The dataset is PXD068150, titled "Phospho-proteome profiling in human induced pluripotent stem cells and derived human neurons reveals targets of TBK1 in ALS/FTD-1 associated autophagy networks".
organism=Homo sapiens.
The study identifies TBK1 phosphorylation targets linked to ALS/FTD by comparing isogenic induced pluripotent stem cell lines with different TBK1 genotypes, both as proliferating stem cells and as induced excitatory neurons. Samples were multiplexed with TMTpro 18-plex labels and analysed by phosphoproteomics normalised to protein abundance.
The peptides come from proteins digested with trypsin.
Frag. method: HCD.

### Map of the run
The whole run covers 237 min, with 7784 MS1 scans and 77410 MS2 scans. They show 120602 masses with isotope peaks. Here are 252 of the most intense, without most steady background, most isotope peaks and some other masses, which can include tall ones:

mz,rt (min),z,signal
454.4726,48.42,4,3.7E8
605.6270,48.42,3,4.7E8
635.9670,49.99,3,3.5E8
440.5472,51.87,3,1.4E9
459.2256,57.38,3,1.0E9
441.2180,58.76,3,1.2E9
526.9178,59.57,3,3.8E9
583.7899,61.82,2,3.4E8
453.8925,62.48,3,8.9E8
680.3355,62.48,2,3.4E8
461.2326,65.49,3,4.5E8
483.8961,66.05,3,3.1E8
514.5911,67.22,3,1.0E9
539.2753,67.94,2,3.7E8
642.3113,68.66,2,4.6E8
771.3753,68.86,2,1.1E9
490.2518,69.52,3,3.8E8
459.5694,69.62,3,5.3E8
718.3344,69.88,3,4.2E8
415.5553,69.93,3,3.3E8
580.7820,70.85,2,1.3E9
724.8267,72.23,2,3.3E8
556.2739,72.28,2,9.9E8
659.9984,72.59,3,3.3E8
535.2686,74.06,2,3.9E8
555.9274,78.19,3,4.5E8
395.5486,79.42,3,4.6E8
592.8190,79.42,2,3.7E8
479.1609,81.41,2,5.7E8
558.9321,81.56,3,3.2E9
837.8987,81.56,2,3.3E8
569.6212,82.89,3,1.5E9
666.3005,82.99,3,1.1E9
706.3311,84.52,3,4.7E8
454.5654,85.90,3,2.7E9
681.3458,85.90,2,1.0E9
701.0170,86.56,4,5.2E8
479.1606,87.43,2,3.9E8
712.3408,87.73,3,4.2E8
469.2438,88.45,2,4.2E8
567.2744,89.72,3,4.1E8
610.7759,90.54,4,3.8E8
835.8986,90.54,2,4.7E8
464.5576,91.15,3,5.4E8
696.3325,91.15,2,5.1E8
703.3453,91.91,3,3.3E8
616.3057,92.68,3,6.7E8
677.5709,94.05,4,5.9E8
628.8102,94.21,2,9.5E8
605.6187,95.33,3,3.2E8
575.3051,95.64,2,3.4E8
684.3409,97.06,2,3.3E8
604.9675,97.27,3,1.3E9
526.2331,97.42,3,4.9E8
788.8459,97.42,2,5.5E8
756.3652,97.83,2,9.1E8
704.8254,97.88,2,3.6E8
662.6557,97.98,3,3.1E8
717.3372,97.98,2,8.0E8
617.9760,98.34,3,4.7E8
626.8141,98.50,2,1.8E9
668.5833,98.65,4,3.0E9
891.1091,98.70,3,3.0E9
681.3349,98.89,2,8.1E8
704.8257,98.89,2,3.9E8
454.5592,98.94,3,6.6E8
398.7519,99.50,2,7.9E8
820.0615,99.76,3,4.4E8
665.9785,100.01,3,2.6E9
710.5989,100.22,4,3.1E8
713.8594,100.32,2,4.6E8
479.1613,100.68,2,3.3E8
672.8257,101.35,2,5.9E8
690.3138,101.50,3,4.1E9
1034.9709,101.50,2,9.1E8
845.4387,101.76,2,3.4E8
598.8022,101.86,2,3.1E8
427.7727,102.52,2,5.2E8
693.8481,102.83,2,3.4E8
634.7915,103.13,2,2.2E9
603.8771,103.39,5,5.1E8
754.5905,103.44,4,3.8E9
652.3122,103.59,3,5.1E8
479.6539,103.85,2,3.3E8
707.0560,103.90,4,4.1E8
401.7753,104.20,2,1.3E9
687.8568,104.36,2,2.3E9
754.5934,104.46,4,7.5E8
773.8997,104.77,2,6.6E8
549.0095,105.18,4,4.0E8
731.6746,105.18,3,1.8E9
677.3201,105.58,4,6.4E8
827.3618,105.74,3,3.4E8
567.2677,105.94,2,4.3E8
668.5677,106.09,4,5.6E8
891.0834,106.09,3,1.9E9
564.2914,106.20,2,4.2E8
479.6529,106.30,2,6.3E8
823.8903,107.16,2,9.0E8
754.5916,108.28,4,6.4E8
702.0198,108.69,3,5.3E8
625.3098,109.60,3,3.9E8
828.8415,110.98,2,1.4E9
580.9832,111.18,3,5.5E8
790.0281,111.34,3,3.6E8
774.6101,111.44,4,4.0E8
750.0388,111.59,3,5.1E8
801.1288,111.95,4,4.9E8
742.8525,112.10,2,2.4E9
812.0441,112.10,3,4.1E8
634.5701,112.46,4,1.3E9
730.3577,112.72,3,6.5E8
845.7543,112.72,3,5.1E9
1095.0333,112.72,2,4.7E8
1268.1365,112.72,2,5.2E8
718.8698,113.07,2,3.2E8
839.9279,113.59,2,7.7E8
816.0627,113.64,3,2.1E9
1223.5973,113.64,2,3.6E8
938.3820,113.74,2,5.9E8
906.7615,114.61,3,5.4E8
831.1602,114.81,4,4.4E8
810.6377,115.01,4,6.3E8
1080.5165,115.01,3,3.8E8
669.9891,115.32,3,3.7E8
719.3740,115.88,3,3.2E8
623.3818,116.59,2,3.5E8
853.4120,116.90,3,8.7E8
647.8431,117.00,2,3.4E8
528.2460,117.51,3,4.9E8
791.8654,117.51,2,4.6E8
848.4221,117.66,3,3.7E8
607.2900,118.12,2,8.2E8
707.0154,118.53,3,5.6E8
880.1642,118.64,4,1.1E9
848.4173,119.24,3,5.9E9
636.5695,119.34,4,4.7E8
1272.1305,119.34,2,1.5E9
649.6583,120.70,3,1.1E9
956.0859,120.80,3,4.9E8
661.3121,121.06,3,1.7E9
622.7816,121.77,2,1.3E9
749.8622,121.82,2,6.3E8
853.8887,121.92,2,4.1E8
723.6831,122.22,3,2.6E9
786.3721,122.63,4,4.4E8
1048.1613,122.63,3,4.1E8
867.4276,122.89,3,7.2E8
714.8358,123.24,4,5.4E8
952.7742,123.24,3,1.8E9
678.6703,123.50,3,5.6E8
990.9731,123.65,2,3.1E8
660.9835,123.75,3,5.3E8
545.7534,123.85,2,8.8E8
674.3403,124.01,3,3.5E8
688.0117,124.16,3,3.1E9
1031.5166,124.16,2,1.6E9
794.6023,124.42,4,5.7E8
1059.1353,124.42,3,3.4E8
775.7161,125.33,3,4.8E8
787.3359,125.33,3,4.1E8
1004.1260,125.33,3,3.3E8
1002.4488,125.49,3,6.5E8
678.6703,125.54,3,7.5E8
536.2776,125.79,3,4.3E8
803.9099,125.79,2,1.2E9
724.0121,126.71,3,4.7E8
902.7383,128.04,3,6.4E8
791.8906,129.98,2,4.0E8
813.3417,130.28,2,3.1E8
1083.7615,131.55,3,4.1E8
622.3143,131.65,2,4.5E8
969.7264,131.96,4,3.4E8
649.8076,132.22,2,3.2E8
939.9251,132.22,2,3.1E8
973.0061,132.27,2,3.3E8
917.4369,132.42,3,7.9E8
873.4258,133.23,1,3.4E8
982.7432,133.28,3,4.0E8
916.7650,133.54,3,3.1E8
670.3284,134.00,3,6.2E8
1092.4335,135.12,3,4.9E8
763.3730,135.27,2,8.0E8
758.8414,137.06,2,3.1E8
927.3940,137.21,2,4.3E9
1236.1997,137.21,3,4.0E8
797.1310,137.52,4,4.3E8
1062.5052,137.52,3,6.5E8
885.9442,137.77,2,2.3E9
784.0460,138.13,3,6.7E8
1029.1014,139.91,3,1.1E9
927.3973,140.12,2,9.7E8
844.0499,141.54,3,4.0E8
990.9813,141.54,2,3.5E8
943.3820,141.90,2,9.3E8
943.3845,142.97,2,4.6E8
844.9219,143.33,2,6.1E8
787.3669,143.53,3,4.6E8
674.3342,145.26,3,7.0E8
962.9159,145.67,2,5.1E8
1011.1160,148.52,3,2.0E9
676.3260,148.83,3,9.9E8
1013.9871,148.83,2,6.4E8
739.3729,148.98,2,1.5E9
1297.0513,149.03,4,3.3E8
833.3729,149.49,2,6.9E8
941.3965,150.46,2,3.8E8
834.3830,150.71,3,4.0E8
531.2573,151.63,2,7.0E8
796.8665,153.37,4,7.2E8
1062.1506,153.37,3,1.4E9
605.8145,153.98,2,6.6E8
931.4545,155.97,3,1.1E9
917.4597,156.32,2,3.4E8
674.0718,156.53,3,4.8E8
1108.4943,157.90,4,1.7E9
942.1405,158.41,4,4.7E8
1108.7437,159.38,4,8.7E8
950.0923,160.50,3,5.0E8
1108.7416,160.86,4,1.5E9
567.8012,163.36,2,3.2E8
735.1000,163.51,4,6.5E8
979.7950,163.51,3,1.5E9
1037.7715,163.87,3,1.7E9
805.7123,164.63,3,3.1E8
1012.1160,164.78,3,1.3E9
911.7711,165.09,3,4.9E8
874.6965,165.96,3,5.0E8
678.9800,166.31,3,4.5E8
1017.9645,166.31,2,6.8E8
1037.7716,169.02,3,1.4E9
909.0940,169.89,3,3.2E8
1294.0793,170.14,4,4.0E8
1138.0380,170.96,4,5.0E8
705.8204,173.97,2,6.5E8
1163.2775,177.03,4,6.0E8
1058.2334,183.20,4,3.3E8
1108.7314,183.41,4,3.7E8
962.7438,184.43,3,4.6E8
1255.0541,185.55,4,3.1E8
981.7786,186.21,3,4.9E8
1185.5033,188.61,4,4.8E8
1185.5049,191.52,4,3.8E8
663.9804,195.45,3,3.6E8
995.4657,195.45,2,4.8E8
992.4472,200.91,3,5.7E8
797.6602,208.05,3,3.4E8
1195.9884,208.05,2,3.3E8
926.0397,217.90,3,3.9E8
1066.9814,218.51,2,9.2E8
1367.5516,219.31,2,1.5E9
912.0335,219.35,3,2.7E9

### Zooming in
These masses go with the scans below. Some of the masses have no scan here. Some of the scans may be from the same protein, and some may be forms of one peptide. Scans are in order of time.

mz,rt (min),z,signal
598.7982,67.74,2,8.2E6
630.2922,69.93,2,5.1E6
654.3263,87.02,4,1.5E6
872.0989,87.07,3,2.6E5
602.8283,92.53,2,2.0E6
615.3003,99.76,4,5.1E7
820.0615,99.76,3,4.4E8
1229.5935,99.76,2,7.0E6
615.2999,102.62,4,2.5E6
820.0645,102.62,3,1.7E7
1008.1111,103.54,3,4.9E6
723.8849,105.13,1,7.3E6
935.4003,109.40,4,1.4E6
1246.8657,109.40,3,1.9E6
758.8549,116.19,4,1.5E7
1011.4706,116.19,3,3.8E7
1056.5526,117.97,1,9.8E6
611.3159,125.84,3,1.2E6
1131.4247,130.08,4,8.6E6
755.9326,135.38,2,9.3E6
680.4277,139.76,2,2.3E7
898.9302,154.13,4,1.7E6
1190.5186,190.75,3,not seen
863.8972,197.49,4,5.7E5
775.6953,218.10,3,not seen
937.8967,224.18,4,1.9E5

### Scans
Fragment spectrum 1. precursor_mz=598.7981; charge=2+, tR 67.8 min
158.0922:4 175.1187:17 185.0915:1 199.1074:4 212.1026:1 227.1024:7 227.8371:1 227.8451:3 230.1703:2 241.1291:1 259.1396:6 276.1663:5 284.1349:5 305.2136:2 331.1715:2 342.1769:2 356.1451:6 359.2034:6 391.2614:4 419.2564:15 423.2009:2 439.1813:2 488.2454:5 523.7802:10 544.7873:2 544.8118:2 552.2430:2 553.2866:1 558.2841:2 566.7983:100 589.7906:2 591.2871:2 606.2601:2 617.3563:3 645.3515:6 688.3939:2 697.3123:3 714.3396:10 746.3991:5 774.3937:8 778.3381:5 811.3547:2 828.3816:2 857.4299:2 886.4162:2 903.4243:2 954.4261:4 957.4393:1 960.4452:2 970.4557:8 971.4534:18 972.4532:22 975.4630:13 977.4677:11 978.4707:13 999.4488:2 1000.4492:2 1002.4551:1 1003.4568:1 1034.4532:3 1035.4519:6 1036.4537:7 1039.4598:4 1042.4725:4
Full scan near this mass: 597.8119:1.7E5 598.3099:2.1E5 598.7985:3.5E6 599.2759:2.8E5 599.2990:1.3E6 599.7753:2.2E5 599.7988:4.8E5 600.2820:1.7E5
Annotated peaks:
mz,ion
175.1187,y1
276.1663,y2
423.2009,y3
552.2430,y4
778.3381,y6
419.2564,b1
645.3515,b3
774.3937,b4
158.0922,y1-NH3
259.1396,y2-NH3
359.2034,y3-CH4SO
488.2454,y4-CH4SO
714.3396,y6-CH4SO
857.4299,b5-CH4SO
903.4243,b5-H2O
391.2614,a1
617.3563,a3
746.3991,a4
566.7983,p-CH4SO²⁺
589.7906,p-H2O²⁺
356.1451,int(PEE)
305.2136,tag ion
Plausible peptides:
* [+304.2071]-NPEEM[+15.9949]TR (confidence 0.99)
From: Tubulin-specific chaperone D (TBCD, Q9BTW9)

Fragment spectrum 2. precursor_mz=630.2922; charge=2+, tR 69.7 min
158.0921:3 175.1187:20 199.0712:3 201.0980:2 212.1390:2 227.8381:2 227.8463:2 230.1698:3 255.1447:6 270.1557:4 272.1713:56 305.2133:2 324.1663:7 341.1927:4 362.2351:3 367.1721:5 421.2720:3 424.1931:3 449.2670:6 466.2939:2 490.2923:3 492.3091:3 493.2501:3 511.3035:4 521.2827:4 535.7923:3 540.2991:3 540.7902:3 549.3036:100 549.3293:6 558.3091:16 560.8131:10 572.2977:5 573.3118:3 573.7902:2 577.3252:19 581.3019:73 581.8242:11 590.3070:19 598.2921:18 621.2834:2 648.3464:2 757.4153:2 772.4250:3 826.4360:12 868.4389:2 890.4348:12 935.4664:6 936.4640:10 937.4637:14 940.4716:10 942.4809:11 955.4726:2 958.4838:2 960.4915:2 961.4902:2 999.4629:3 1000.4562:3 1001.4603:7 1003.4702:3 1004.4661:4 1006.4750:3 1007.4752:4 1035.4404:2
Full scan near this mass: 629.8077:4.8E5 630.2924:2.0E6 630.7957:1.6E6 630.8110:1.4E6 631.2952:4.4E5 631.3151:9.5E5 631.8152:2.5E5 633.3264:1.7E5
Annotated peaks:
mz,ion
175.1187,y1
272.1713,y2
362.2351,b1
449.2670,b2
577.3252,b3
158.0921,y1-NH3
255.1447,y2-NH3
341.1927,y3-H3PO4
757.4153,b5-CH4SO
890.4348,b6-H3PO4
421.2720,a2
549.3293,a3
581.3019,p-H3PO4²⁺
598.2921,p-CH4SO²⁺
621.2834,p-H2O²⁺
305.2133,tag ion
Plausible peptides:
* [+304.2071]-GSQPM[+15.9949]S[+79.9663]PR (confidence 0.99)
From: Glutamate receptor-interacting protein 2 (GRIP2, Q9C0E4)

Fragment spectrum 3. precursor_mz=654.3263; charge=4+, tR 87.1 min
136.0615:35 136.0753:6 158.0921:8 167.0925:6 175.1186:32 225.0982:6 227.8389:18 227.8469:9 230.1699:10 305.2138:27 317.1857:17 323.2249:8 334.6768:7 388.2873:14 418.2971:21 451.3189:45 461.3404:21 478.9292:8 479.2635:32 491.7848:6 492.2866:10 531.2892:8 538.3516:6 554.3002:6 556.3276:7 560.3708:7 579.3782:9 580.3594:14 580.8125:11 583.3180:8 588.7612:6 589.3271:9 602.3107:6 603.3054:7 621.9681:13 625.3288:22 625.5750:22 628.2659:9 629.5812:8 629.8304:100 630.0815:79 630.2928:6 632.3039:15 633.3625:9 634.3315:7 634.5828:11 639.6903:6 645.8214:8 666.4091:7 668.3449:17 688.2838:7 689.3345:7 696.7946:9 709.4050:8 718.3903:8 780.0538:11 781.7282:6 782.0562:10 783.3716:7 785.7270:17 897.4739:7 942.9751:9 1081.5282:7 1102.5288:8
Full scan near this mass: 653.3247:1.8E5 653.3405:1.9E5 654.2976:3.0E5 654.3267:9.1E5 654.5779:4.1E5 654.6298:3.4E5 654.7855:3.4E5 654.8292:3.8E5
Annotated peaks:
mz,ion
451.3189,y1
580.3594,y2
709.4050,y3
1081.5282,y6
633.3625,b3
317.1857,b3²⁺
718.3903,b8-H3PO4²⁺
629.8304,p-H3PO4⁴⁺
305.2138,tag ion
630.0815,p-H3PO4⁴⁺ 13C
Plausible peptides:
* [+304.2071]-RGDGEK[+304.2071]S[+79.9663]DEENEEK[+304.2071] (confidence 0.90)
From: DNA-directed RNA polymerase III subunit RPC7 (POLR3G, O15318)

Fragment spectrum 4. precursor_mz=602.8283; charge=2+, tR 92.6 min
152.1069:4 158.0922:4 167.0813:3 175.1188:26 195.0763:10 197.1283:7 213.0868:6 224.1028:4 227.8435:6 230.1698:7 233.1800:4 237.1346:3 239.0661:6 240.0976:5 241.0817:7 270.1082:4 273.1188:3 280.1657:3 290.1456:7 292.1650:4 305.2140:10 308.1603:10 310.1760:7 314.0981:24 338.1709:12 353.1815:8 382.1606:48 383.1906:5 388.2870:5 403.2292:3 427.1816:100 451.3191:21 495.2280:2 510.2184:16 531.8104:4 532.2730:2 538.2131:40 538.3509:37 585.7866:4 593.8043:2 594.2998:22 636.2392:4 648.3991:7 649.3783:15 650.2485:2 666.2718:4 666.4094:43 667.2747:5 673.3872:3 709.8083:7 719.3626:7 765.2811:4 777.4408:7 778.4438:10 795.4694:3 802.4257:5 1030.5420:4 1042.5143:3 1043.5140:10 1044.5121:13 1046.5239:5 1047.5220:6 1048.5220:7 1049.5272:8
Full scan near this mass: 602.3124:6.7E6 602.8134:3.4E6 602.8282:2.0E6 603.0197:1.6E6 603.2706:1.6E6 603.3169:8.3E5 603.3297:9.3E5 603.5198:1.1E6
Annotated peaks: none made
Plausible peptides: no confident match

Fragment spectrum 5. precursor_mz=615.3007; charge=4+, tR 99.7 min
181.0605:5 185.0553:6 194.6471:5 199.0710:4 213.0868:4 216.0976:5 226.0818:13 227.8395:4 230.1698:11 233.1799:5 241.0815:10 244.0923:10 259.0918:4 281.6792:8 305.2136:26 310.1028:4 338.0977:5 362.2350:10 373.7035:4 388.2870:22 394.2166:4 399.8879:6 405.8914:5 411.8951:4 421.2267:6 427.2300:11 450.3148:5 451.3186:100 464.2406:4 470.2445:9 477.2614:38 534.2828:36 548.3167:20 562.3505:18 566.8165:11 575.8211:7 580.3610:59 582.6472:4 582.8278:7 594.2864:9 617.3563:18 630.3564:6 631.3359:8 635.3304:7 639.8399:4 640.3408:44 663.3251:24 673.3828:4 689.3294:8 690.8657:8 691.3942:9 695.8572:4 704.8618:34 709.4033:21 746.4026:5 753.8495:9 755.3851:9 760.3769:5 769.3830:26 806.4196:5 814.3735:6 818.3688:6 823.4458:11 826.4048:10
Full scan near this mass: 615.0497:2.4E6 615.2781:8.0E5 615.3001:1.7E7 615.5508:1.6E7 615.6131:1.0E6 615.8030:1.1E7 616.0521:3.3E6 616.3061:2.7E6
Against scan 3, the neutral mass is about 156.10 Da lighter. Shared peaks include that scan's y1, y2 and y3. Moved by the same mass: that scan's b3 to 477.2614 (b2 here).
Annotated peaks:
mz,ion
451.3186,y1
580.3610,y2
709.4033,y3
823.4458,y4
362.2350,b1
477.2614,b2
534.2828,b3
663.3251,b4
548.3167,b5²⁺
689.3294,b7²⁺
753.8495,b8²⁺
818.3688,b9²⁺
562.3505,y2-H2O
281.6792,y2-H2O²⁺
691.3942,y3-H2O
806.4196,y4-NH3
582.8278,b6-H3PO4²⁺
640.3408,b7-H3PO4²⁺
704.8618,b8-H3PO4²⁺
769.3830,b9-H3PO4²⁺
826.4048,b10-H3PO4²⁺
635.3304,a4
216.0976,int(EN-CO)
226.0818,int(EN-H2O)
241.0815,int(EE-H2O)
244.0923,int(EN)
259.0918,int(EE)
305.2136,tag ion
Plausible peptides:
* [+304.2071]-GDGEK[+304.2071]S[+79.9663]DEENEEK[+304.2071] (confidence 0.99)
From: DNA-directed RNA polymerase III subunit RPC7 (POLR3G, O15318)

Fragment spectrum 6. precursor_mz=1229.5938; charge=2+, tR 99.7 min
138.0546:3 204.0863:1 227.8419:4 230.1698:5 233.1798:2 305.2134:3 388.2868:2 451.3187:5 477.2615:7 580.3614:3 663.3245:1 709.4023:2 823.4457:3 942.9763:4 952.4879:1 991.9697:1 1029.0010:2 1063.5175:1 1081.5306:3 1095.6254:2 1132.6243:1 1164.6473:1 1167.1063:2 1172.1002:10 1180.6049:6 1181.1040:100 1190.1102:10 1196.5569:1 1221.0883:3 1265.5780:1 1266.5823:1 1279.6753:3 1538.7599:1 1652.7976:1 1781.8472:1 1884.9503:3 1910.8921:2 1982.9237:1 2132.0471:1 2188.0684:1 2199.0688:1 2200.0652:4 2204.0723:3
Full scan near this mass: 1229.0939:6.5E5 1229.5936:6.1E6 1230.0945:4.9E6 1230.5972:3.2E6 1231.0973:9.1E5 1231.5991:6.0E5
Same neutral mass as scan 5, in a different charge state and at about the same time. Shared peaks include scan 5's b2, b4, y1, y2, y3 and y4.
Annotated peaks:
mz,ion
451.3187,y1
580.3614,y2
709.4023,y3
823.4457,y4
952.4879,y5
1081.5306,y6
1196.5569,y7
477.2615,b2
663.3245,b4
1095.6254,b5
1063.5175,y6-H2O
1265.5780,y8-H3PO4
1164.6473,b6-H3PO4
1279.6753,b7-H3PO4
1180.6049,p-H3PO4²⁺
1221.0883,p-NH3²⁺
305.2134,tag ion
1266.5823,y8-H3PO4 13C
Plausible peptides:
* [+304.2071]-GDGEK[+304.2071]S[+79.9663]DEENEEK[+304.2071] (confidence 0.99)
From: DNA-directed RNA polymerase III subunit RPC7 (POLR3G, O15318)

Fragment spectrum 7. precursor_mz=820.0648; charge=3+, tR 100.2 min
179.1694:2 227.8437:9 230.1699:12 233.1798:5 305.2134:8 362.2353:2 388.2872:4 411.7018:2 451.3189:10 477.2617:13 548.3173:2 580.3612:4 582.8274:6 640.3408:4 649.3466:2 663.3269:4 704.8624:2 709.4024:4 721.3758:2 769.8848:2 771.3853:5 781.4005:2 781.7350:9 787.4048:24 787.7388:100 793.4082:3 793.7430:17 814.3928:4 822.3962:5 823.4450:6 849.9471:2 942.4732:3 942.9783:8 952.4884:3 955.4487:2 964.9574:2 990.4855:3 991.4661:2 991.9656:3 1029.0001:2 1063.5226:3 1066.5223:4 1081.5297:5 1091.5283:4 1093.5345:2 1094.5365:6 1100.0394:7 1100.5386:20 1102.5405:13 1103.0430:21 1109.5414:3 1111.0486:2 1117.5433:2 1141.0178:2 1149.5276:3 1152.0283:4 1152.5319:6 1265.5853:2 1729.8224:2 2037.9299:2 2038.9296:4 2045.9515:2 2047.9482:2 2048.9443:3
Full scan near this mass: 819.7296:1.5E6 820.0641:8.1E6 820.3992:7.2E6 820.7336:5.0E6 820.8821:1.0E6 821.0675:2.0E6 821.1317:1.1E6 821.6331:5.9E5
Same neutral mass as scan 6, in a different charge state and at about the same time. The peaks in common include scan 6's b2, b4, y1, y2, y3, y4, y5 and y6.
Annotated peaks:
mz,ion
451.3189,y1
580.3612,y2
709.4024,y3
823.4450,y4
952.4884,y5
1081.5297,y6
991.4661,y11²⁺
362.2353,b1
477.2617,b2
663.3269,b4
548.3173,b5²⁺
1063.5226,y6-H2O
1265.5853,y8-H3PO4
942.4732,y11-H3PO4²⁺
582.8274,b6-H3PO4²⁺
640.3408,b7-H3PO4²⁺
704.8624,b8-H3PO4²⁺
955.4487,b12-H3PO4²⁺
787.4048,p-H3PO4³⁺
814.3928,p-NH3³⁺
305.2134,tag ion
991.9656,y11²⁺ 13C
Plausible peptides:
* [+304.2071]-GDGEK[+304.2071]S[+79.9663]DEENEEK[+304.2071] (confidence 0.99)
From: DNA-directed RNA polymerase III subunit RPC7 (POLR3G, O15318)

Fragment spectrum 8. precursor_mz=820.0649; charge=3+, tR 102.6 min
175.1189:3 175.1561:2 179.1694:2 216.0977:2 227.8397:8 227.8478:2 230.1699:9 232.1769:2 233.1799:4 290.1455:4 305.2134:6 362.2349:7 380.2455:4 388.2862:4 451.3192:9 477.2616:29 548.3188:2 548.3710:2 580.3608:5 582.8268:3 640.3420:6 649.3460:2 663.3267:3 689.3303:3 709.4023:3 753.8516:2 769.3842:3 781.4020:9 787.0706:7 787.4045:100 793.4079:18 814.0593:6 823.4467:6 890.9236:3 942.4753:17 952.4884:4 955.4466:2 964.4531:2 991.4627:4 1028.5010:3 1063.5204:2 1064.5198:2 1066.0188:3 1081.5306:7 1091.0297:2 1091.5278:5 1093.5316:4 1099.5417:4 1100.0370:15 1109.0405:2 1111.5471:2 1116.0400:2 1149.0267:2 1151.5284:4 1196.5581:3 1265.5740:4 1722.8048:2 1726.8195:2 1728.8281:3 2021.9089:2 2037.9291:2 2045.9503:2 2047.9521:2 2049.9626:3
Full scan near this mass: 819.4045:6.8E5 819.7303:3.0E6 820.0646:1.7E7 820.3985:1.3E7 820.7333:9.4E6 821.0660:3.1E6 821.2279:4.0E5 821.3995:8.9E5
The same neutral mass as scan 6, in a different charge state, but 3 min later. Shared peaks include scan 6's b4, y1, y2, y3, y4, y5, y6 and y7.
Annotated peaks:
mz,ion
451.3192,y1
580.3608,y2
709.4023,y3
823.4467,y4
952.4884,y5
1081.5306,y6
1196.5581,y7
991.4627,y11²⁺
362.2349,b1
477.2616,b2
663.3267,b4
548.3188,b5²⁺
689.3303,b7²⁺
753.8516,b8²⁺
1063.5204,y6-H2O
1265.5740,y8-H3PO4
942.4753,y11-H3PO4²⁺
582.8268,b6-H3PO4²⁺
640.3420,b7-H3PO4²⁺
769.3842,b9-H3PO4²⁺
890.9236,b11-H3PO4²⁺
955.4466,b12-H3PO4²⁺
787.4045,p-H3PO4³⁺
814.0593,p-H2O³⁺
305.2134,tag ion
1064.5198,y6-H2O 13C
Plausible peptides:
* [+304.2071]-GDGEK[+304.2071]S[+79.9663]DEENEEK[+304.2071] (confidence 0.99)
From: DNA-directed RNA polymerase III subunit RPC7 (POLR3G, O15318)

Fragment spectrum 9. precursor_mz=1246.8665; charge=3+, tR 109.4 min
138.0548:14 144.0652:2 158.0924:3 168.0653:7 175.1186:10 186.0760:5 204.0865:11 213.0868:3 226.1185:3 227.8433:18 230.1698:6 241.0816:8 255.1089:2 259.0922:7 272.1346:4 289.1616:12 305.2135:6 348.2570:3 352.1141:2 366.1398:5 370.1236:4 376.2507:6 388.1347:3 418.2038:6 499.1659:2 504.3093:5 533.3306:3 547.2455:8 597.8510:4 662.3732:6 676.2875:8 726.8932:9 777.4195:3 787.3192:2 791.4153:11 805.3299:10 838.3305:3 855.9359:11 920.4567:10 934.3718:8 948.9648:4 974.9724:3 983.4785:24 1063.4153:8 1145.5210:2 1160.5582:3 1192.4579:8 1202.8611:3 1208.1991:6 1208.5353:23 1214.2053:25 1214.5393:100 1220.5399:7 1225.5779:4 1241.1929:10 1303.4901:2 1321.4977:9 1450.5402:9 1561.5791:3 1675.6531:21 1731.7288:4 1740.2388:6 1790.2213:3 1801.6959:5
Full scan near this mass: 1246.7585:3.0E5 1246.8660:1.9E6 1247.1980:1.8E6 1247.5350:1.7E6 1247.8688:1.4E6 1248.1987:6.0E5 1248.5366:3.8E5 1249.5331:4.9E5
Annotated peaks:
mz,ion
175.1186,y1
289.1616,y2
418.2038,y3
547.2455,y4
676.2875,y5
805.3299,y6
934.3718,y7
1063.4153,y8
1192.4579,y9
1321.4977,y10
1450.5402,y11
1675.6531,y13
838.3305,y13²⁺
376.2507,b1
504.3093,b2
533.3306,b4²⁺
597.8510,b5²⁺
662.3732,b6²⁺
726.8932,b7²⁺
791.4153,b8²⁺
855.9359,b9²⁺
920.4567,b10²⁺
948.9648,b11²⁺
158.0924,y1-NH3
272.1346,y2-NH3
787.3192,y6-H2O
1303.4901,y10-H2O
1561.5791,y12-NH3
1801.6959,y15-H3PO4
983.4785,b12-H3PO4²⁺
1160.5582,b15-H3PO4²⁺
348.2570,a1
1214.2053,p-H3PO4³⁺
1241.1929,p-NH3³⁺
226.1185,int(PQ)
241.0816,int(EE-H2O)
259.0922,int(EE)
370.1236,int(EEE-H2O)
388.1347,int(EEE)
305.2135,tag ion
1214.5393,p-H3PO4³⁺ 13C
Plausible peptides:
* [+304.2071]-AQK[+304.2071]EEEEEEEGS[+79.9663]PQEEEEEEEEENR (confidence 0.99)
From: Protein scribble homolog (SCRIB, Q14160)

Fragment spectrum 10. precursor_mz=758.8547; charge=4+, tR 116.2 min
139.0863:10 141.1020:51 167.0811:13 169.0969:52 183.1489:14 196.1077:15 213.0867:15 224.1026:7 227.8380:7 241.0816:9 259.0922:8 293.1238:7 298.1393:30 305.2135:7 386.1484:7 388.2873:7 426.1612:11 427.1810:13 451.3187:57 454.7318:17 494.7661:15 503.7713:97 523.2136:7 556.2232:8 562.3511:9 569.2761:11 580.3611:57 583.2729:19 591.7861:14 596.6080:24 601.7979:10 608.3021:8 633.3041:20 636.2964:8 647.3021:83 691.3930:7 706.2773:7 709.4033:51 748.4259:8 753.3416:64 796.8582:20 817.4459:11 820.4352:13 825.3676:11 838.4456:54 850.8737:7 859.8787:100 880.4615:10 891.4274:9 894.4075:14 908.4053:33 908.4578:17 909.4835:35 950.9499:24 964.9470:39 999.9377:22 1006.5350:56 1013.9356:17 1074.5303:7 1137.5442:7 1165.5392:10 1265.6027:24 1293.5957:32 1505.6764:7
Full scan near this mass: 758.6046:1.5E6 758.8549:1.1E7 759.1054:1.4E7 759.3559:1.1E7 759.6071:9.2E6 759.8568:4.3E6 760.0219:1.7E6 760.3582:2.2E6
Annotated peaks:
mz,ion
451.3187,y1
580.3611,y2
709.4033,y3
838.4456,y4
909.4835,y5
1006.5350,y6
503.7713,y6²⁺
748.4259,b4
908.4578,b5
454.7318,b5²⁺
1165.5392,b7
583.2729,b7²⁺
1293.5957,b8
647.3021,b8²⁺
1505.6764,b10
753.3416,b10²⁺
796.8582,b11²⁺
825.3676,b12²⁺
1013.9356,b15²⁺
562.3511,y2-H2O
691.3930,y3-H2O
820.4352,y4-H2O
494.7661,y6-H2O²⁺
891.4274,b5-NH3
859.8787,b13-H3PO4²⁺
908.4053,b14-H3PO4²⁺
964.9470,b15-H3PO4²⁺
880.4615,a5
1137.5442,a7
1265.6027,a8
141.1020,int(PA-CO)
169.0969,int(PA)
213.0867,int(PD)
241.0816,int(EE-H2O)
259.0922,int(EE)
298.1393,int(PAE)
386.1484,int(PC[+57.0215]Q)
427.1810,int(PAEE)
556.2232,int(PAEEE)
305.2135,tag ion
Plausible peptides:
* [+304.2071]-RSEAC[+57.0215]PC[+57.0215]QPDSGS[+79.9663]PLPAEEEK[+304.2071] (confidence 0.99)
From: Protein scribble homolog (SCRIB, Q14160)

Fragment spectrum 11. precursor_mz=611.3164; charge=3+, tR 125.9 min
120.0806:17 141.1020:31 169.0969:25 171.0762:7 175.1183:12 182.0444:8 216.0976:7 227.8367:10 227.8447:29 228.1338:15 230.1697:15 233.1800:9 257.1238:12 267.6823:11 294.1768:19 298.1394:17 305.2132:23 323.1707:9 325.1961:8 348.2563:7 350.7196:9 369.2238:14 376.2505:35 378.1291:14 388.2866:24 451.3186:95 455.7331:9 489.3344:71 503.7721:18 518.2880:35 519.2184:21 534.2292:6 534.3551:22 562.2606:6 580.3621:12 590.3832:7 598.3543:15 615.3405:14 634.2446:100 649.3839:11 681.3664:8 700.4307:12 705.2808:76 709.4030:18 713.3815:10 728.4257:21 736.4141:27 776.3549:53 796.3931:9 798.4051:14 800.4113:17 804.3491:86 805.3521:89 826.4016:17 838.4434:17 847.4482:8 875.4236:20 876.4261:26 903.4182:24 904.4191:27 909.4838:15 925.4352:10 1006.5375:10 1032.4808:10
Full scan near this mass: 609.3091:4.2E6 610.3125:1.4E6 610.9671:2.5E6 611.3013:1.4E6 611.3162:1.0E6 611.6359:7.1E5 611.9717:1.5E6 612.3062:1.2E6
Compared with scan 10, this peptide measures about 1200.46 Da lighter. Recurring here: that scan's y1, y2, y3, y4, y5, y6 and y6²⁺.
Annotated peaks:
mz,ion
451.3186,y1
580.3621,y2
709.4030,y3
838.4434,y4
909.4838,y5
1006.5375,y6
503.7721,y6²⁺
826.4016,b5
518.2880,b3-H3PO4
615.3405,b4-H3PO4
728.4257,b5-H3PO4
798.4051,a5
305.2132,tag ion
Plausible peptides:
* [+304.2071]-SGS[+79.9663]PLPAEEEK[+304.2071] (confidence 0.95)
From: Protein scribble homolog (SCRIB, Q14160)

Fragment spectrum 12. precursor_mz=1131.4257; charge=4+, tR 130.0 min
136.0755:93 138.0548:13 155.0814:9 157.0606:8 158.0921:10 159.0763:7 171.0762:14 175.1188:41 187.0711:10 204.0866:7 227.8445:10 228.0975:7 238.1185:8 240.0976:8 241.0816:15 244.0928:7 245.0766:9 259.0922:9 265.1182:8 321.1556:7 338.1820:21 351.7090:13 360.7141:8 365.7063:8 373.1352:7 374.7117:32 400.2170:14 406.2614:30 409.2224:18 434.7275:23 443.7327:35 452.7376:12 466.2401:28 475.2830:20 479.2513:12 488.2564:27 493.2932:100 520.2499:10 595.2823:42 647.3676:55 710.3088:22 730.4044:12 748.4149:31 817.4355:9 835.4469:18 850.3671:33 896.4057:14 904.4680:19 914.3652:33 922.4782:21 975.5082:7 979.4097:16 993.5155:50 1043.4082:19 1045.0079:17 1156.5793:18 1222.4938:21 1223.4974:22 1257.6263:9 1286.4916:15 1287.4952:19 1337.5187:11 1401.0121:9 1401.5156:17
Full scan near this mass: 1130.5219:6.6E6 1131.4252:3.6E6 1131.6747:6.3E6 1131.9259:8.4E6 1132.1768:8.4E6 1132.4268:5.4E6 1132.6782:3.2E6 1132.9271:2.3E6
Annotated peaks:
mz,ion
175.1188,y1
338.1820,y2
466.2401,y3
595.2823,y4
710.3088,y5
914.3652,y7
1043.4082,y8
1286.4916,y11
1401.5156,y12
406.2614,b1
493.2932,b2
647.3676,b4
748.4149,b5
835.4469,b6
922.4782,b7
993.5155,b8
1156.5793,b9
1257.6263,b10
158.0921,y1-NH3
321.1556,y2-NH3
850.3671,y7-CH4SO
979.4097,y8-CH4SO
1222.4938,y11-CH4SO
1337.5187,y12-CH4SO
475.2830,b2-H2O
730.4044,b5-H2O
817.4355,b6-H2O
904.4680,b7-H2O
975.5082,b8-H2O
155.0814,int(PG)
159.0763,int(GT)
187.0711,int(GE)
241.0816,int(EE-H2O)
244.0928,int(NE)
245.0766,int(ED)
259.0922,int(EE)
265.1182,int(YT)
373.1352,int(NEE)
136.0755,imm(Y)
1223.4974,y11-CH4SO 13C
1287.4952,y11 13C
Plausible peptides:
* [+304.2071]-TSPGTSSAYTSDS[+79.9663]PGS[+79.9663]YHNEEDEEEDGGEEGM[+15.9949]DEQYR (confidence 0.40)
* [+304.2071]-TSPGTSSAYTS[+79.9663]DS[+79.9663]PGSYHNEEDEEEDGGEEGM[+15.9949]DEQYR (confidence 0.35)
* [+304.2071]-TSPGTSSAYTSDS[+79.9663]PGSY[+79.9663]HNEEDEEEDGGEEGM[+15.9949]DEQYR (confidence 0.10)
* [+304.2071]-TSPGTSSAYTS[+79.9663]DSPGS[+79.9663]YHNEEDEEEDGGEEGM[+15.9949]DEQYR (confidence 0.10)
The fragments leave the site open.
From: Nucleus accumbens-associated protein 1 (NACC1, Q96RE7)

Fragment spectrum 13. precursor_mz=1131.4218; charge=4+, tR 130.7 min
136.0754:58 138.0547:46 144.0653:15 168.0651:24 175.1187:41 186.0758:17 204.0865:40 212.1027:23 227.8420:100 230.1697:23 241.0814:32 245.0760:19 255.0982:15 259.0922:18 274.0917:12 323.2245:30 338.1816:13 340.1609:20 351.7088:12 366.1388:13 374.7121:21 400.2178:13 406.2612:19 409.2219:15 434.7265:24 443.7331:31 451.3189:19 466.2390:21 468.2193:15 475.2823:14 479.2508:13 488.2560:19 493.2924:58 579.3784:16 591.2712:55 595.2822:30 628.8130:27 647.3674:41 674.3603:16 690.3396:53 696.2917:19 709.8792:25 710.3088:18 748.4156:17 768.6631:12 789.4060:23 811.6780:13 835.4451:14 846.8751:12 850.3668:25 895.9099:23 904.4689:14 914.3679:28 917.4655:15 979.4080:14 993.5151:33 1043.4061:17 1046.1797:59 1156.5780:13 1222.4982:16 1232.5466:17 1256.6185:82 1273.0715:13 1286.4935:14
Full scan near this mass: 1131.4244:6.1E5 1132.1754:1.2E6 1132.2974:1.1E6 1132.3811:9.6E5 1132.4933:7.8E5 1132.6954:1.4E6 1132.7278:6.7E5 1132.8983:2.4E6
Annotated peaks:
mz,ion
175.1187,y1
338.1816,y2
466.2390,y3
595.2822,y4
710.3088,y5
914.3679,y7
1043.4061,y8
1286.4935,y11
406.2612,b1
493.2924,b2
647.3674,b4
748.4156,b5
835.4451,b6
993.5151,b8
1156.5780,b9
850.3668,y7-CH4SO
979.4080,y8-CH4SO
1222.4982,y11-CH4SO
475.2823,b2-H2O
904.4689,b7-H2O
136.0754,imm(Y)
Plausible peptides:
* [+304.2071]-TSPGTSSAYTS[+79.9663]DS[+79.9663]PGSYHNEEDEEEDGGEEGM[+15.9949]DEQYR (confidence 0.25)
* [+304.2071]-TSPGTSSAYTSDS[+79.9663]PGS[+79.9663]YHNEEDEEEDGGEEGM[+15.9949]DEQYR (confidence 0.25)
* [+304.2071]-TSPGTSSAYT[+79.9663]SDS[+79.9663]PGSYHNEEDEEEDGGEEGM[+15.9949]DEQYR (confidence 0.10)
* [+304.2071]-TSPGTSSAYTS[+79.9663]DSPGS[+79.9663]YHNEEDEEEDGGEEGM[+15.9949]DEQYR (confidence 0.05)
The fragments leave the site open.
From: Nucleus accumbens-associated protein 1 (NACC1, Q96RE7), if the peptide is right

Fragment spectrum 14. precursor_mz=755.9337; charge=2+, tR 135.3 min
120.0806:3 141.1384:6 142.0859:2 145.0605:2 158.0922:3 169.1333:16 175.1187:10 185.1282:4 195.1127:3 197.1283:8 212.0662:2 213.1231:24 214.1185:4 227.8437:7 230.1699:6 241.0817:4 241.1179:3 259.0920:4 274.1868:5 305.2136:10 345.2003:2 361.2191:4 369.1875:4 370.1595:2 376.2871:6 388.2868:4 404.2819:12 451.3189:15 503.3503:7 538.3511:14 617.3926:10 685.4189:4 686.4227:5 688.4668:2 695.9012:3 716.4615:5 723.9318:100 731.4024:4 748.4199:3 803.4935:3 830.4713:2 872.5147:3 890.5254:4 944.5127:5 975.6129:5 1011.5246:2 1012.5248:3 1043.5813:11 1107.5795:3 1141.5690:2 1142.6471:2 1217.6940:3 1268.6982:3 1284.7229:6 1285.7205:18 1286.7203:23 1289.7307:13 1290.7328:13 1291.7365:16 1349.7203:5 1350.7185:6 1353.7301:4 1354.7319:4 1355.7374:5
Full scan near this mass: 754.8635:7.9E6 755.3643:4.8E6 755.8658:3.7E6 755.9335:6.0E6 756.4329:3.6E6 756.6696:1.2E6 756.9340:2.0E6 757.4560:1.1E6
Annotated peaks:
mz,ion
175.1187,y1
274.1868,y2
361.2191,y3
1107.5795,y10
404.2819,b1
503.3503,b2
617.3926,b3
716.4615,b4
803.4935,b5
890.5254,b6
158.0922,y1-NH3
731.4024,y7-CH4SO
830.4713,y8-CH4SO
944.5127,y9-CH4SO
1043.5813,y10-CH4SO
872.5147,b6-H2O
376.2871,a1
688.4668,a4
723.9318,p-CH4SO²⁺
305.2136,tag ion
Plausible peptides:
* [+304.2071]-VVNVSSIM[+15.9949]SVR (confidence 0.99)
From: Carbonyl reductase [NADPH] 1 (CBR1, P16152)

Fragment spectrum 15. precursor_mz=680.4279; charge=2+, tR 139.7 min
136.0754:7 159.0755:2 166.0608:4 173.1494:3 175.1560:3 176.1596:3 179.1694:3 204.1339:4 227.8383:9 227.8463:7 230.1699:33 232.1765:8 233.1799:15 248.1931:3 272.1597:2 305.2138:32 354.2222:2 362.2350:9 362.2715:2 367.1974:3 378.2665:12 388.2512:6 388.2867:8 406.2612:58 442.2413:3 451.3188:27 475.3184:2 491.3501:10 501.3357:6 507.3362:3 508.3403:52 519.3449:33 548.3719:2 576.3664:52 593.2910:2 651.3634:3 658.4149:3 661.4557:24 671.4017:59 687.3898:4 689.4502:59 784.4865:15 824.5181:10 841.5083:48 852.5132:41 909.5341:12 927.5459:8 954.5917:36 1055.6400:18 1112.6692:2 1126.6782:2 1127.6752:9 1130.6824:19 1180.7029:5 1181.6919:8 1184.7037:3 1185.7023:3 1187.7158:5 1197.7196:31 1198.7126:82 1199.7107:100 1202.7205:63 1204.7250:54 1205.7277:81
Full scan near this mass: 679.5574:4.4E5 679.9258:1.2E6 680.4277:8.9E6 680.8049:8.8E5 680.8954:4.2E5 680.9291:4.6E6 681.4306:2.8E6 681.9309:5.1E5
Annotated peaks:
mz,ion
451.3188,y1
508.3403,y2
671.4017,y3
784.4865,y4
841.5083,y5
954.5917,y6
406.2612,b1
519.3449,b2
576.3664,b3
689.4502,b4
852.5132,b5
909.5341,b6
501.3357,b2-H2O
378.2665,a1
491.3501,a2
548.3719,a3
661.4557,a4
824.5181,a5
136.0754,imm(Y)
305.2138,tag ion
Plausible peptides:
* [+304.2071]-TLGLYGK[+304.2071] (confidence 0.80)
* [+304.2071]-TLGIYGK[+304.2071] (confidence 0.20)
Mass alone cannot separate the I and L versions.
From: Glutathione S-transferase P (GSTP1, P09211) (or a close relative)

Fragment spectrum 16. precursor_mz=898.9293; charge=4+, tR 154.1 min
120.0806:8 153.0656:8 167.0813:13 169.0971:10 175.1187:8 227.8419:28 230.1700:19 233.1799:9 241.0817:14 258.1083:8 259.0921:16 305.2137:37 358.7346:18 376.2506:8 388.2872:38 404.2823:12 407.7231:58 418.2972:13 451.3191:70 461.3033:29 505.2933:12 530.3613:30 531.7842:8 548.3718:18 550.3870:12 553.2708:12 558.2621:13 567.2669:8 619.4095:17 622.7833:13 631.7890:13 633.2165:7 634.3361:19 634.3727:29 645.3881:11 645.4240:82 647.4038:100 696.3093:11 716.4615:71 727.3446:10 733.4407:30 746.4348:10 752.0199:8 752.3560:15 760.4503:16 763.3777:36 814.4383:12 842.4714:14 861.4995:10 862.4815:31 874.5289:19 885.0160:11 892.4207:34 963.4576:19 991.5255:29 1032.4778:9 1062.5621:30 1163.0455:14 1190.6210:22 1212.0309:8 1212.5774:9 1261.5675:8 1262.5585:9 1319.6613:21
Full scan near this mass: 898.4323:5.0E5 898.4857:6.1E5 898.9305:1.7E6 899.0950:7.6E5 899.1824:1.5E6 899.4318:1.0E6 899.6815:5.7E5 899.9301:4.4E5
Annotated peaks:
mz,ion
451.3191,y1
550.3870,y2
814.4383,y4
407.7231,y4²⁺
376.2506,b1
505.2933,b2
634.3361,b3
763.3777,b4
892.4207,b5
963.4576,b6
1212.0309,b16²⁺
1261.5675,b17²⁺
619.4095,y3-H3PO4
716.4615,y4-H3PO4
358.7346,y4-H3PO4²⁺
874.5289,y6-H3PO4
1032.4778,b7-H3PO4
1262.5585,b9-H3PO4
1163.0455,b16-H3PO4²⁺
1212.5774,b17-H3PO4²⁺
258.1083,int(EGA)
305.2137,tag ion
Plausible peptides:
* [+304.2071]-AEEEEAS[+79.9663]TEEEDK[+304.2071]EGAVVSAPS[+79.9663]VK[+304.2071] (confidence 0.75)
* [+304.2071]-AEEEEAST[+79.9663]EEEDK[+304.2071]EGAVVSAPS[+79.9663]VK[+304.2071] (confidence 0.25)
The fragments leave the site open.
From: Protein scribble homolog (SCRIB, Q14160)

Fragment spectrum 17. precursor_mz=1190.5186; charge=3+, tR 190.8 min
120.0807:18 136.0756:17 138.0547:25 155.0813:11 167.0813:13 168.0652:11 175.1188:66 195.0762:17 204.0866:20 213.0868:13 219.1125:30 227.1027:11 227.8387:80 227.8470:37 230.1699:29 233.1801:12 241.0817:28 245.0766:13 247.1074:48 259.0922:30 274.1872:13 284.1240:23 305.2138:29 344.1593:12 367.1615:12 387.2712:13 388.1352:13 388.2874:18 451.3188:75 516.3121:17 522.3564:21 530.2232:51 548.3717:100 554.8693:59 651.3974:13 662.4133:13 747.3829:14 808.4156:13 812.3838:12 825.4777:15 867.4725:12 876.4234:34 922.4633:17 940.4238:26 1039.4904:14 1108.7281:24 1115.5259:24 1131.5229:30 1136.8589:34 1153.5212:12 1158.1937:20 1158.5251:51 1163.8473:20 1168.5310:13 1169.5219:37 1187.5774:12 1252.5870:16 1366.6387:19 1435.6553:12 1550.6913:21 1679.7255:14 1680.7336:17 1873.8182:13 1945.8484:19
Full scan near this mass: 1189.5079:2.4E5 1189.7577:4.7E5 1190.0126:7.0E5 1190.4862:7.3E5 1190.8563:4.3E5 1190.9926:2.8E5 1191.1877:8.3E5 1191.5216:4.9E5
Annotated peaks:
mz,ion
175.1188,y1
274.1872,y2
387.2712,y3
516.3121,y4
808.4156,y6
922.4633,y7
1252.5870,y10
1366.6387,y11
940.4238,b5
1039.4904,b6
1168.5310,b7
1435.6553,y12-H3PO4
1550.6913,y13-H3PO4
1679.7255,y14-H3PO4
1873.8182,y16-H3PO4
747.3829,b4-CH4SO
876.4234,b5-CH4SO
136.0756,imm(Y)
305.2138,tag ion
1680.7336,y14-H3PO4 13C
Plausible peptides:
* [+304.2071]-M[+15.9949]TEEEVEM[+15.9949]LVAGHEDS[+79.9663]NGC[+57.0215]INYEELVR (confidence 0.99)
From: Isoform Smooth muscle of Myosin light polypeptide 6 (MYL6, P60660-2)

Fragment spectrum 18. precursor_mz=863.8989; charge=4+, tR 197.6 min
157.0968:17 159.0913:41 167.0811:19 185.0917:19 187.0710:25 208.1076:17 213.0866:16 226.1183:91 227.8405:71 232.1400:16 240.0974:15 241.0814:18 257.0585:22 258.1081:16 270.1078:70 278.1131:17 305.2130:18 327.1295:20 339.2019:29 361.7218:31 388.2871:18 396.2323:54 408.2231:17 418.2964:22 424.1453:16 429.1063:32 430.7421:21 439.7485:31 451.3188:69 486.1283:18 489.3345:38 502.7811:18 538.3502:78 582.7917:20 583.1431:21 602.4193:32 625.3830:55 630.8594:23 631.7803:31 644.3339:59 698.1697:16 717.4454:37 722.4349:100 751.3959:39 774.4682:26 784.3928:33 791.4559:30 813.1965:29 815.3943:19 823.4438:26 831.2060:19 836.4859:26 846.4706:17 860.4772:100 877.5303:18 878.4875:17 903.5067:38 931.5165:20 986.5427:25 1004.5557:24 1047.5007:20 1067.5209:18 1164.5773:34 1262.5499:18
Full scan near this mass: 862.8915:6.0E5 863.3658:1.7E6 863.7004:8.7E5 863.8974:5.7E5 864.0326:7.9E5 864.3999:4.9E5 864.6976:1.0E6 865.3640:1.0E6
Annotated peaks:
mz,ion
644.3339,y6
1262.5499,y11
631.7803,y11²⁺
418.2964,b1
489.3345,b2
602.4193,b3
717.4454,b4
774.4682,b5
903.5067,b6
1004.5557,b7
784.3928,y8-H3PO4
1067.5209,y10-H3PO4
1164.5773,y11-H3PO4
582.7917,y11-H3PO4²⁺
986.5427,b7-H2O
159.0913,imm(W)
305.2130,tag ion
Plausible peptides:
* [+304.2071]-LALDGETLGEEEQEDEQPPWAS[+79.9663]PSPTSR (confidence 0.90)
From: Protein scribble homolog (SCRIB, Q14160)

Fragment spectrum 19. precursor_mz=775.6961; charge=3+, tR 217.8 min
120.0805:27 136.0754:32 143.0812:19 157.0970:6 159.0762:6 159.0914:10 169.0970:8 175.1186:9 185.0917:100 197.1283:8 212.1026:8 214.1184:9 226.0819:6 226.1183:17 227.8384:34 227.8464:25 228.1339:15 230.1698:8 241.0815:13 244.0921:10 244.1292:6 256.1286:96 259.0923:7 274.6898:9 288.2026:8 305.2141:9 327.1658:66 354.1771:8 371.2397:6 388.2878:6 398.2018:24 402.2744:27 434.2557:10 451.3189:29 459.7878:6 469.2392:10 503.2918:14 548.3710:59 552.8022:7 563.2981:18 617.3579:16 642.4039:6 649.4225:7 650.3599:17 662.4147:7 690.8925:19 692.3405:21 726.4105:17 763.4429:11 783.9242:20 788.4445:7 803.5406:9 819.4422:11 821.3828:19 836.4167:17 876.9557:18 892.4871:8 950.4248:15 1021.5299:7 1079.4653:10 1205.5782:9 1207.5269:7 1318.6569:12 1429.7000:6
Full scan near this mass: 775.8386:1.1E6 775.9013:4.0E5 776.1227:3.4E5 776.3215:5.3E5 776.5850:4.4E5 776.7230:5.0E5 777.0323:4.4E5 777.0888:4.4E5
Annotated peaks:
mz,ion
175.1186,y1
288.2026,y2
503.2918,y4
650.3599,y5
763.4429,y6
892.4871,y7
1021.5299,y8
185.0917,b2
256.1286,b3
327.1658,b4
398.2018,b5
1205.5782,y10-H3PO4
1318.6569,y11-H3PO4
836.4167,y14-H3PO4²⁺
157.0970,a2
228.1339,a3
143.0812,int(AA)
159.0762,int(AS)
169.0970,int(AP)
214.1184,int(AAA)
226.1183,int(PQ)
241.0815,int(EE-H2O)
259.0923,int(EE)
354.1771,int(PQQ)
120.0805,imm(F)
Plausible peptides:
* [+42.0106]-AAAAASAPQQLS[+79.9663]DEELFSQLR (confidence 0.98)
From: Inner nuclear membrane protein Man1 (LEMD3, Q9Y2U8)

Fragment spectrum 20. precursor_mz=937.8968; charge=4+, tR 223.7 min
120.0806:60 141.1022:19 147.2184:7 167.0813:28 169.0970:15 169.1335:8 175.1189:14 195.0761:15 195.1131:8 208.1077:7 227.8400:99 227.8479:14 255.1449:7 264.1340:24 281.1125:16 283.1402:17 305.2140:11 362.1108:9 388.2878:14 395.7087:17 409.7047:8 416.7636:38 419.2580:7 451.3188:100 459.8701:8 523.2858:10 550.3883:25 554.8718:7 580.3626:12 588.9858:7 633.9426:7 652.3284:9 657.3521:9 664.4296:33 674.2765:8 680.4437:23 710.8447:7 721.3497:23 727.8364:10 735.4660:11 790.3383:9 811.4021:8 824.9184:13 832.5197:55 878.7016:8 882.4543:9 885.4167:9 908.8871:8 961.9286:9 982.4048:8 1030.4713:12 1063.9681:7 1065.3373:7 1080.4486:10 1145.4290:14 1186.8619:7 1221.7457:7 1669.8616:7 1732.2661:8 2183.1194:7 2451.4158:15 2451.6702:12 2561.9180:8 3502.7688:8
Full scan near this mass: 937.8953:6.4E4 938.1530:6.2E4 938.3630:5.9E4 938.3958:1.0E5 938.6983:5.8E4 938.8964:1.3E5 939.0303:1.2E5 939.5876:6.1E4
Annotated peaks:
mz,ion
451.3188,y1
550.3883,y2
664.4296,y3
735.4660,y4
832.5197,y5
416.7636,y5²⁺
523.2858,b2
652.3284,b3
721.3497,b4-H3PO4
1145.4290,b7-H3PO4
283.1402,int(PAN)
362.1108,int(PPS[+79.9663])
305.2140,tag ion
Plausible peptides:
* [+304.2071]-M[+15.9949]AES[+79.9663]PC[+57.0215]S[+79.9663]PSGQQPPS[+79.9663]PPS[+79.9663]PDELPANVK[+304.2071] (confidence 0.50)
* [+304.2071]-M[+15.9949]AES[+79.9663]PC[+57.0215]S[+79.9663]PS[+79.9663]GQQPPS[+79.9663]PPSPDELPANVK[+304.2071] (confidence 0.25)
* [+304.2071]-M[+15.9949]AES[+79.9663]PC[+57.0215]S[+79.9663]PS[+79.9663]GQQPPSPPS[+79.9663]PDELPANVK[+304.2071] (confidence 0.15)
The fragments leave the site open.
From: Protein scribble homolog (SCRIB, Q14160)

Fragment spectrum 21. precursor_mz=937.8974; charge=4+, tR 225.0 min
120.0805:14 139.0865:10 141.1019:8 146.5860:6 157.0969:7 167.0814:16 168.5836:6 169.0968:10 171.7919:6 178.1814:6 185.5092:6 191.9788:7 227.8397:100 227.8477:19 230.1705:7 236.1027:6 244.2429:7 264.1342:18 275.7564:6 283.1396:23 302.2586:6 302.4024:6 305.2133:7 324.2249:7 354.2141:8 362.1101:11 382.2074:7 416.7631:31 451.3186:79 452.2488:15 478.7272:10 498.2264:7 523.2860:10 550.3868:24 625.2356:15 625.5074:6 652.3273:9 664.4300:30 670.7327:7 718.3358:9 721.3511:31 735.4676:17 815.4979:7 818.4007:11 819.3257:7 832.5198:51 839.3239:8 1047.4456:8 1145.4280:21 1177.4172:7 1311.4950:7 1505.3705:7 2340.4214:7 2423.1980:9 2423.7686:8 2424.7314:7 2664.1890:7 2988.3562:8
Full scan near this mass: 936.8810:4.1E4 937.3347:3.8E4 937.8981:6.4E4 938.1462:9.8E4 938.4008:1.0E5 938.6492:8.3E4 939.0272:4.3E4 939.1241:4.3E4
Annotated peaks:
mz,ion
451.3186,y1
550.3868,y2
664.4300,y3
735.4676,y4
832.5198,y5
416.7631,y5²⁺
452.2488,b1
523.2860,b2
652.3273,b3
819.3257,b4
815.4979,y5-NH3
721.3511,b4-H3PO4
818.4007,b5-H3PO4
1145.4280,b7-H3PO4
141.1019,int(PA-CO)
169.0968,int(PA)
283.1396,int(PAN)
362.1101,int(PPS[+79.9663])
382.2074,int(PANV)
498.2264,int(PSGQQ)
305.2133,tag ion
Plausible peptides:
* [+304.2071]-M[+15.9949]AES[+79.9663]PC[+57.0215]S[+79.9663]PSGQQPPS[+79.9663]PPS[+79.9663]PDELPANVK[+304.2071] (confidence 0.55)
* [+304.2071]-M[+15.9949]AES[+79.9663]PC[+57.0215]S[+79.9663]PS[+79.9663]GQQPPS[+79.9663]PPSPDELPANVK[+304.2071] (confidence 0.20)
* [+304.2071]-M[+15.9949]AES[+79.9663]PC[+57.0215]S[+79.9663]PS[+79.9663]GQQPPSPPS[+79.9663]PDELPANVK[+304.2071] (confidence 0.15)
The fragments leave the site open.
From: Protein scribble homolog (SCRIB, Q14160)

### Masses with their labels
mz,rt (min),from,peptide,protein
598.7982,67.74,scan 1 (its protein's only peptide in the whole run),[+304.2071]-NPEEM[+15.9949]TR,TBCD (rests on one peptide)
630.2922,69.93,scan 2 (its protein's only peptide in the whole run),[+304.2071]-GSQPM[+15.9949]S[+79.9663]PR,GRIP2 (rests on one peptide)
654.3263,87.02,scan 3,[+304.2071]-RGDGEK[+304.2071]S[+79.9663]DEENEEK[+304.2071],POLR3G
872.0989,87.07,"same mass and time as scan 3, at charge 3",[+304.2071]-RGDGEK[+304.2071]S[+79.9663]DEENEEK[+304.2071],POLR3G
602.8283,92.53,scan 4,not assigned,-
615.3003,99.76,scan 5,[+304.2071]-GDGEK[+304.2071]S[+79.9663]DEENEEK[+304.2071],POLR3G
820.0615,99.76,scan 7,[+304.2071]-GDGEK[+304.2071]S[+79.9663]DEENEEK[+304.2071],POLR3G
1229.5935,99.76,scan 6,[+304.2071]-GDGEK[+304.2071]S[+79.9663]DEENEEK[+304.2071],POLR3G
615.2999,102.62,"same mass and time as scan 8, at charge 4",[+304.2071]-GDGEK[+304.2071]S[+79.9663]DEENEEK[+304.2071],POLR3G
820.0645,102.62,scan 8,[+304.2071]-GDGEK[+304.2071]S[+79.9663]DEENEEK[+304.2071],POLR3G
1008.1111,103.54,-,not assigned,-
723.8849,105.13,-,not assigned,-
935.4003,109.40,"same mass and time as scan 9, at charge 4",[+304.2071]-AQK[+304.2071]EEEEEEEGS[+79.9663]PQEEEEEEEEENR,SCRIB
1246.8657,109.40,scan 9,[+304.2071]-AQK[+304.2071]EEEEEEEGS[+79.9663]PQEEEEEEEEENR,SCRIB
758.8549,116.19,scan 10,[+304.2071]-RSEAC[+57.0215]PC[+57.0215]QPDSGS[+79.9663]PLPAEEEK[+304.2071],SCRIB
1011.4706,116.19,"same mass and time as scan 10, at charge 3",[+304.2071]-RSEAC[+57.0215]PC[+57.0215]QPDSGS[+79.9663]PLPAEEEK[+304.2071],SCRIB
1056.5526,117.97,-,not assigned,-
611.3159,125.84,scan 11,[+304.2071]-SGS[+79.9663]PLPAEEEK[+304.2071],SCRIB
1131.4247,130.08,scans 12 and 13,[+304.2071]-TSPGTSSAYTSDS[+79.9663]PGS[+79.9663]YHNEEDEEEDGGEEGM[+15.9949]DEQYR (site uncertain),NACC1
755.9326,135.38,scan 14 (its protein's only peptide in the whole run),[+304.2071]-VVNVSSIM[+15.9949]SVR,CBR1 (rests on one peptide)
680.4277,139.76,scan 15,[+304.2071]-TLGLYGK[+304.2071] (I or L uncertain),GSTP1 (or a close relative)
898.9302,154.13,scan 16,[+304.2071]-AEEEEAS[+79.9663]TEEEDK[+304.2071]EGAVVSAPS[+79.9663]VK[+304.2071] (site uncertain),SCRIB
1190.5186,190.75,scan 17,[+304.2071]-M[+15.9949]TEEEVEM[+15.9949]LVAGHEDS[+79.9663]NGC[+57.0215]INYEELVR,MYL6
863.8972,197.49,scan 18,[+304.2071]-LALDGETLGEEEQEDEQPPWAS[+79.9663]PSPTSR,SCRIB
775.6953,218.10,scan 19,[+42.0106]-AAAAASAPQQLS[+79.9663]DEELFSQLR,LEMD3
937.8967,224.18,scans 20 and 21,[+304.2071]-M[+15.9949]AES[+79.9663]PC[+57.0215]S[+79.9663]PSGQQPPS[+79.9663]PPS[+79.9663]PDELPANVK[+304.2071] (site uncertain),SCRIB

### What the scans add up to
- Scans 3, 5, 6, 7 and 8: 2 peptides of DNA-directed RNA polymerase III subunit RPC7 (POLR3G, O15318). These scans cover residues 151-164 of its 223 residues.
- Scans 9, 10, 11, 16, 18, 20 and 21: 6 peptides of Protein scribble homolog (SCRIB, Q14160). These scans cover residues 492-512, 657-705, 1292-1318 and 1416-1443 of its 1655 residues.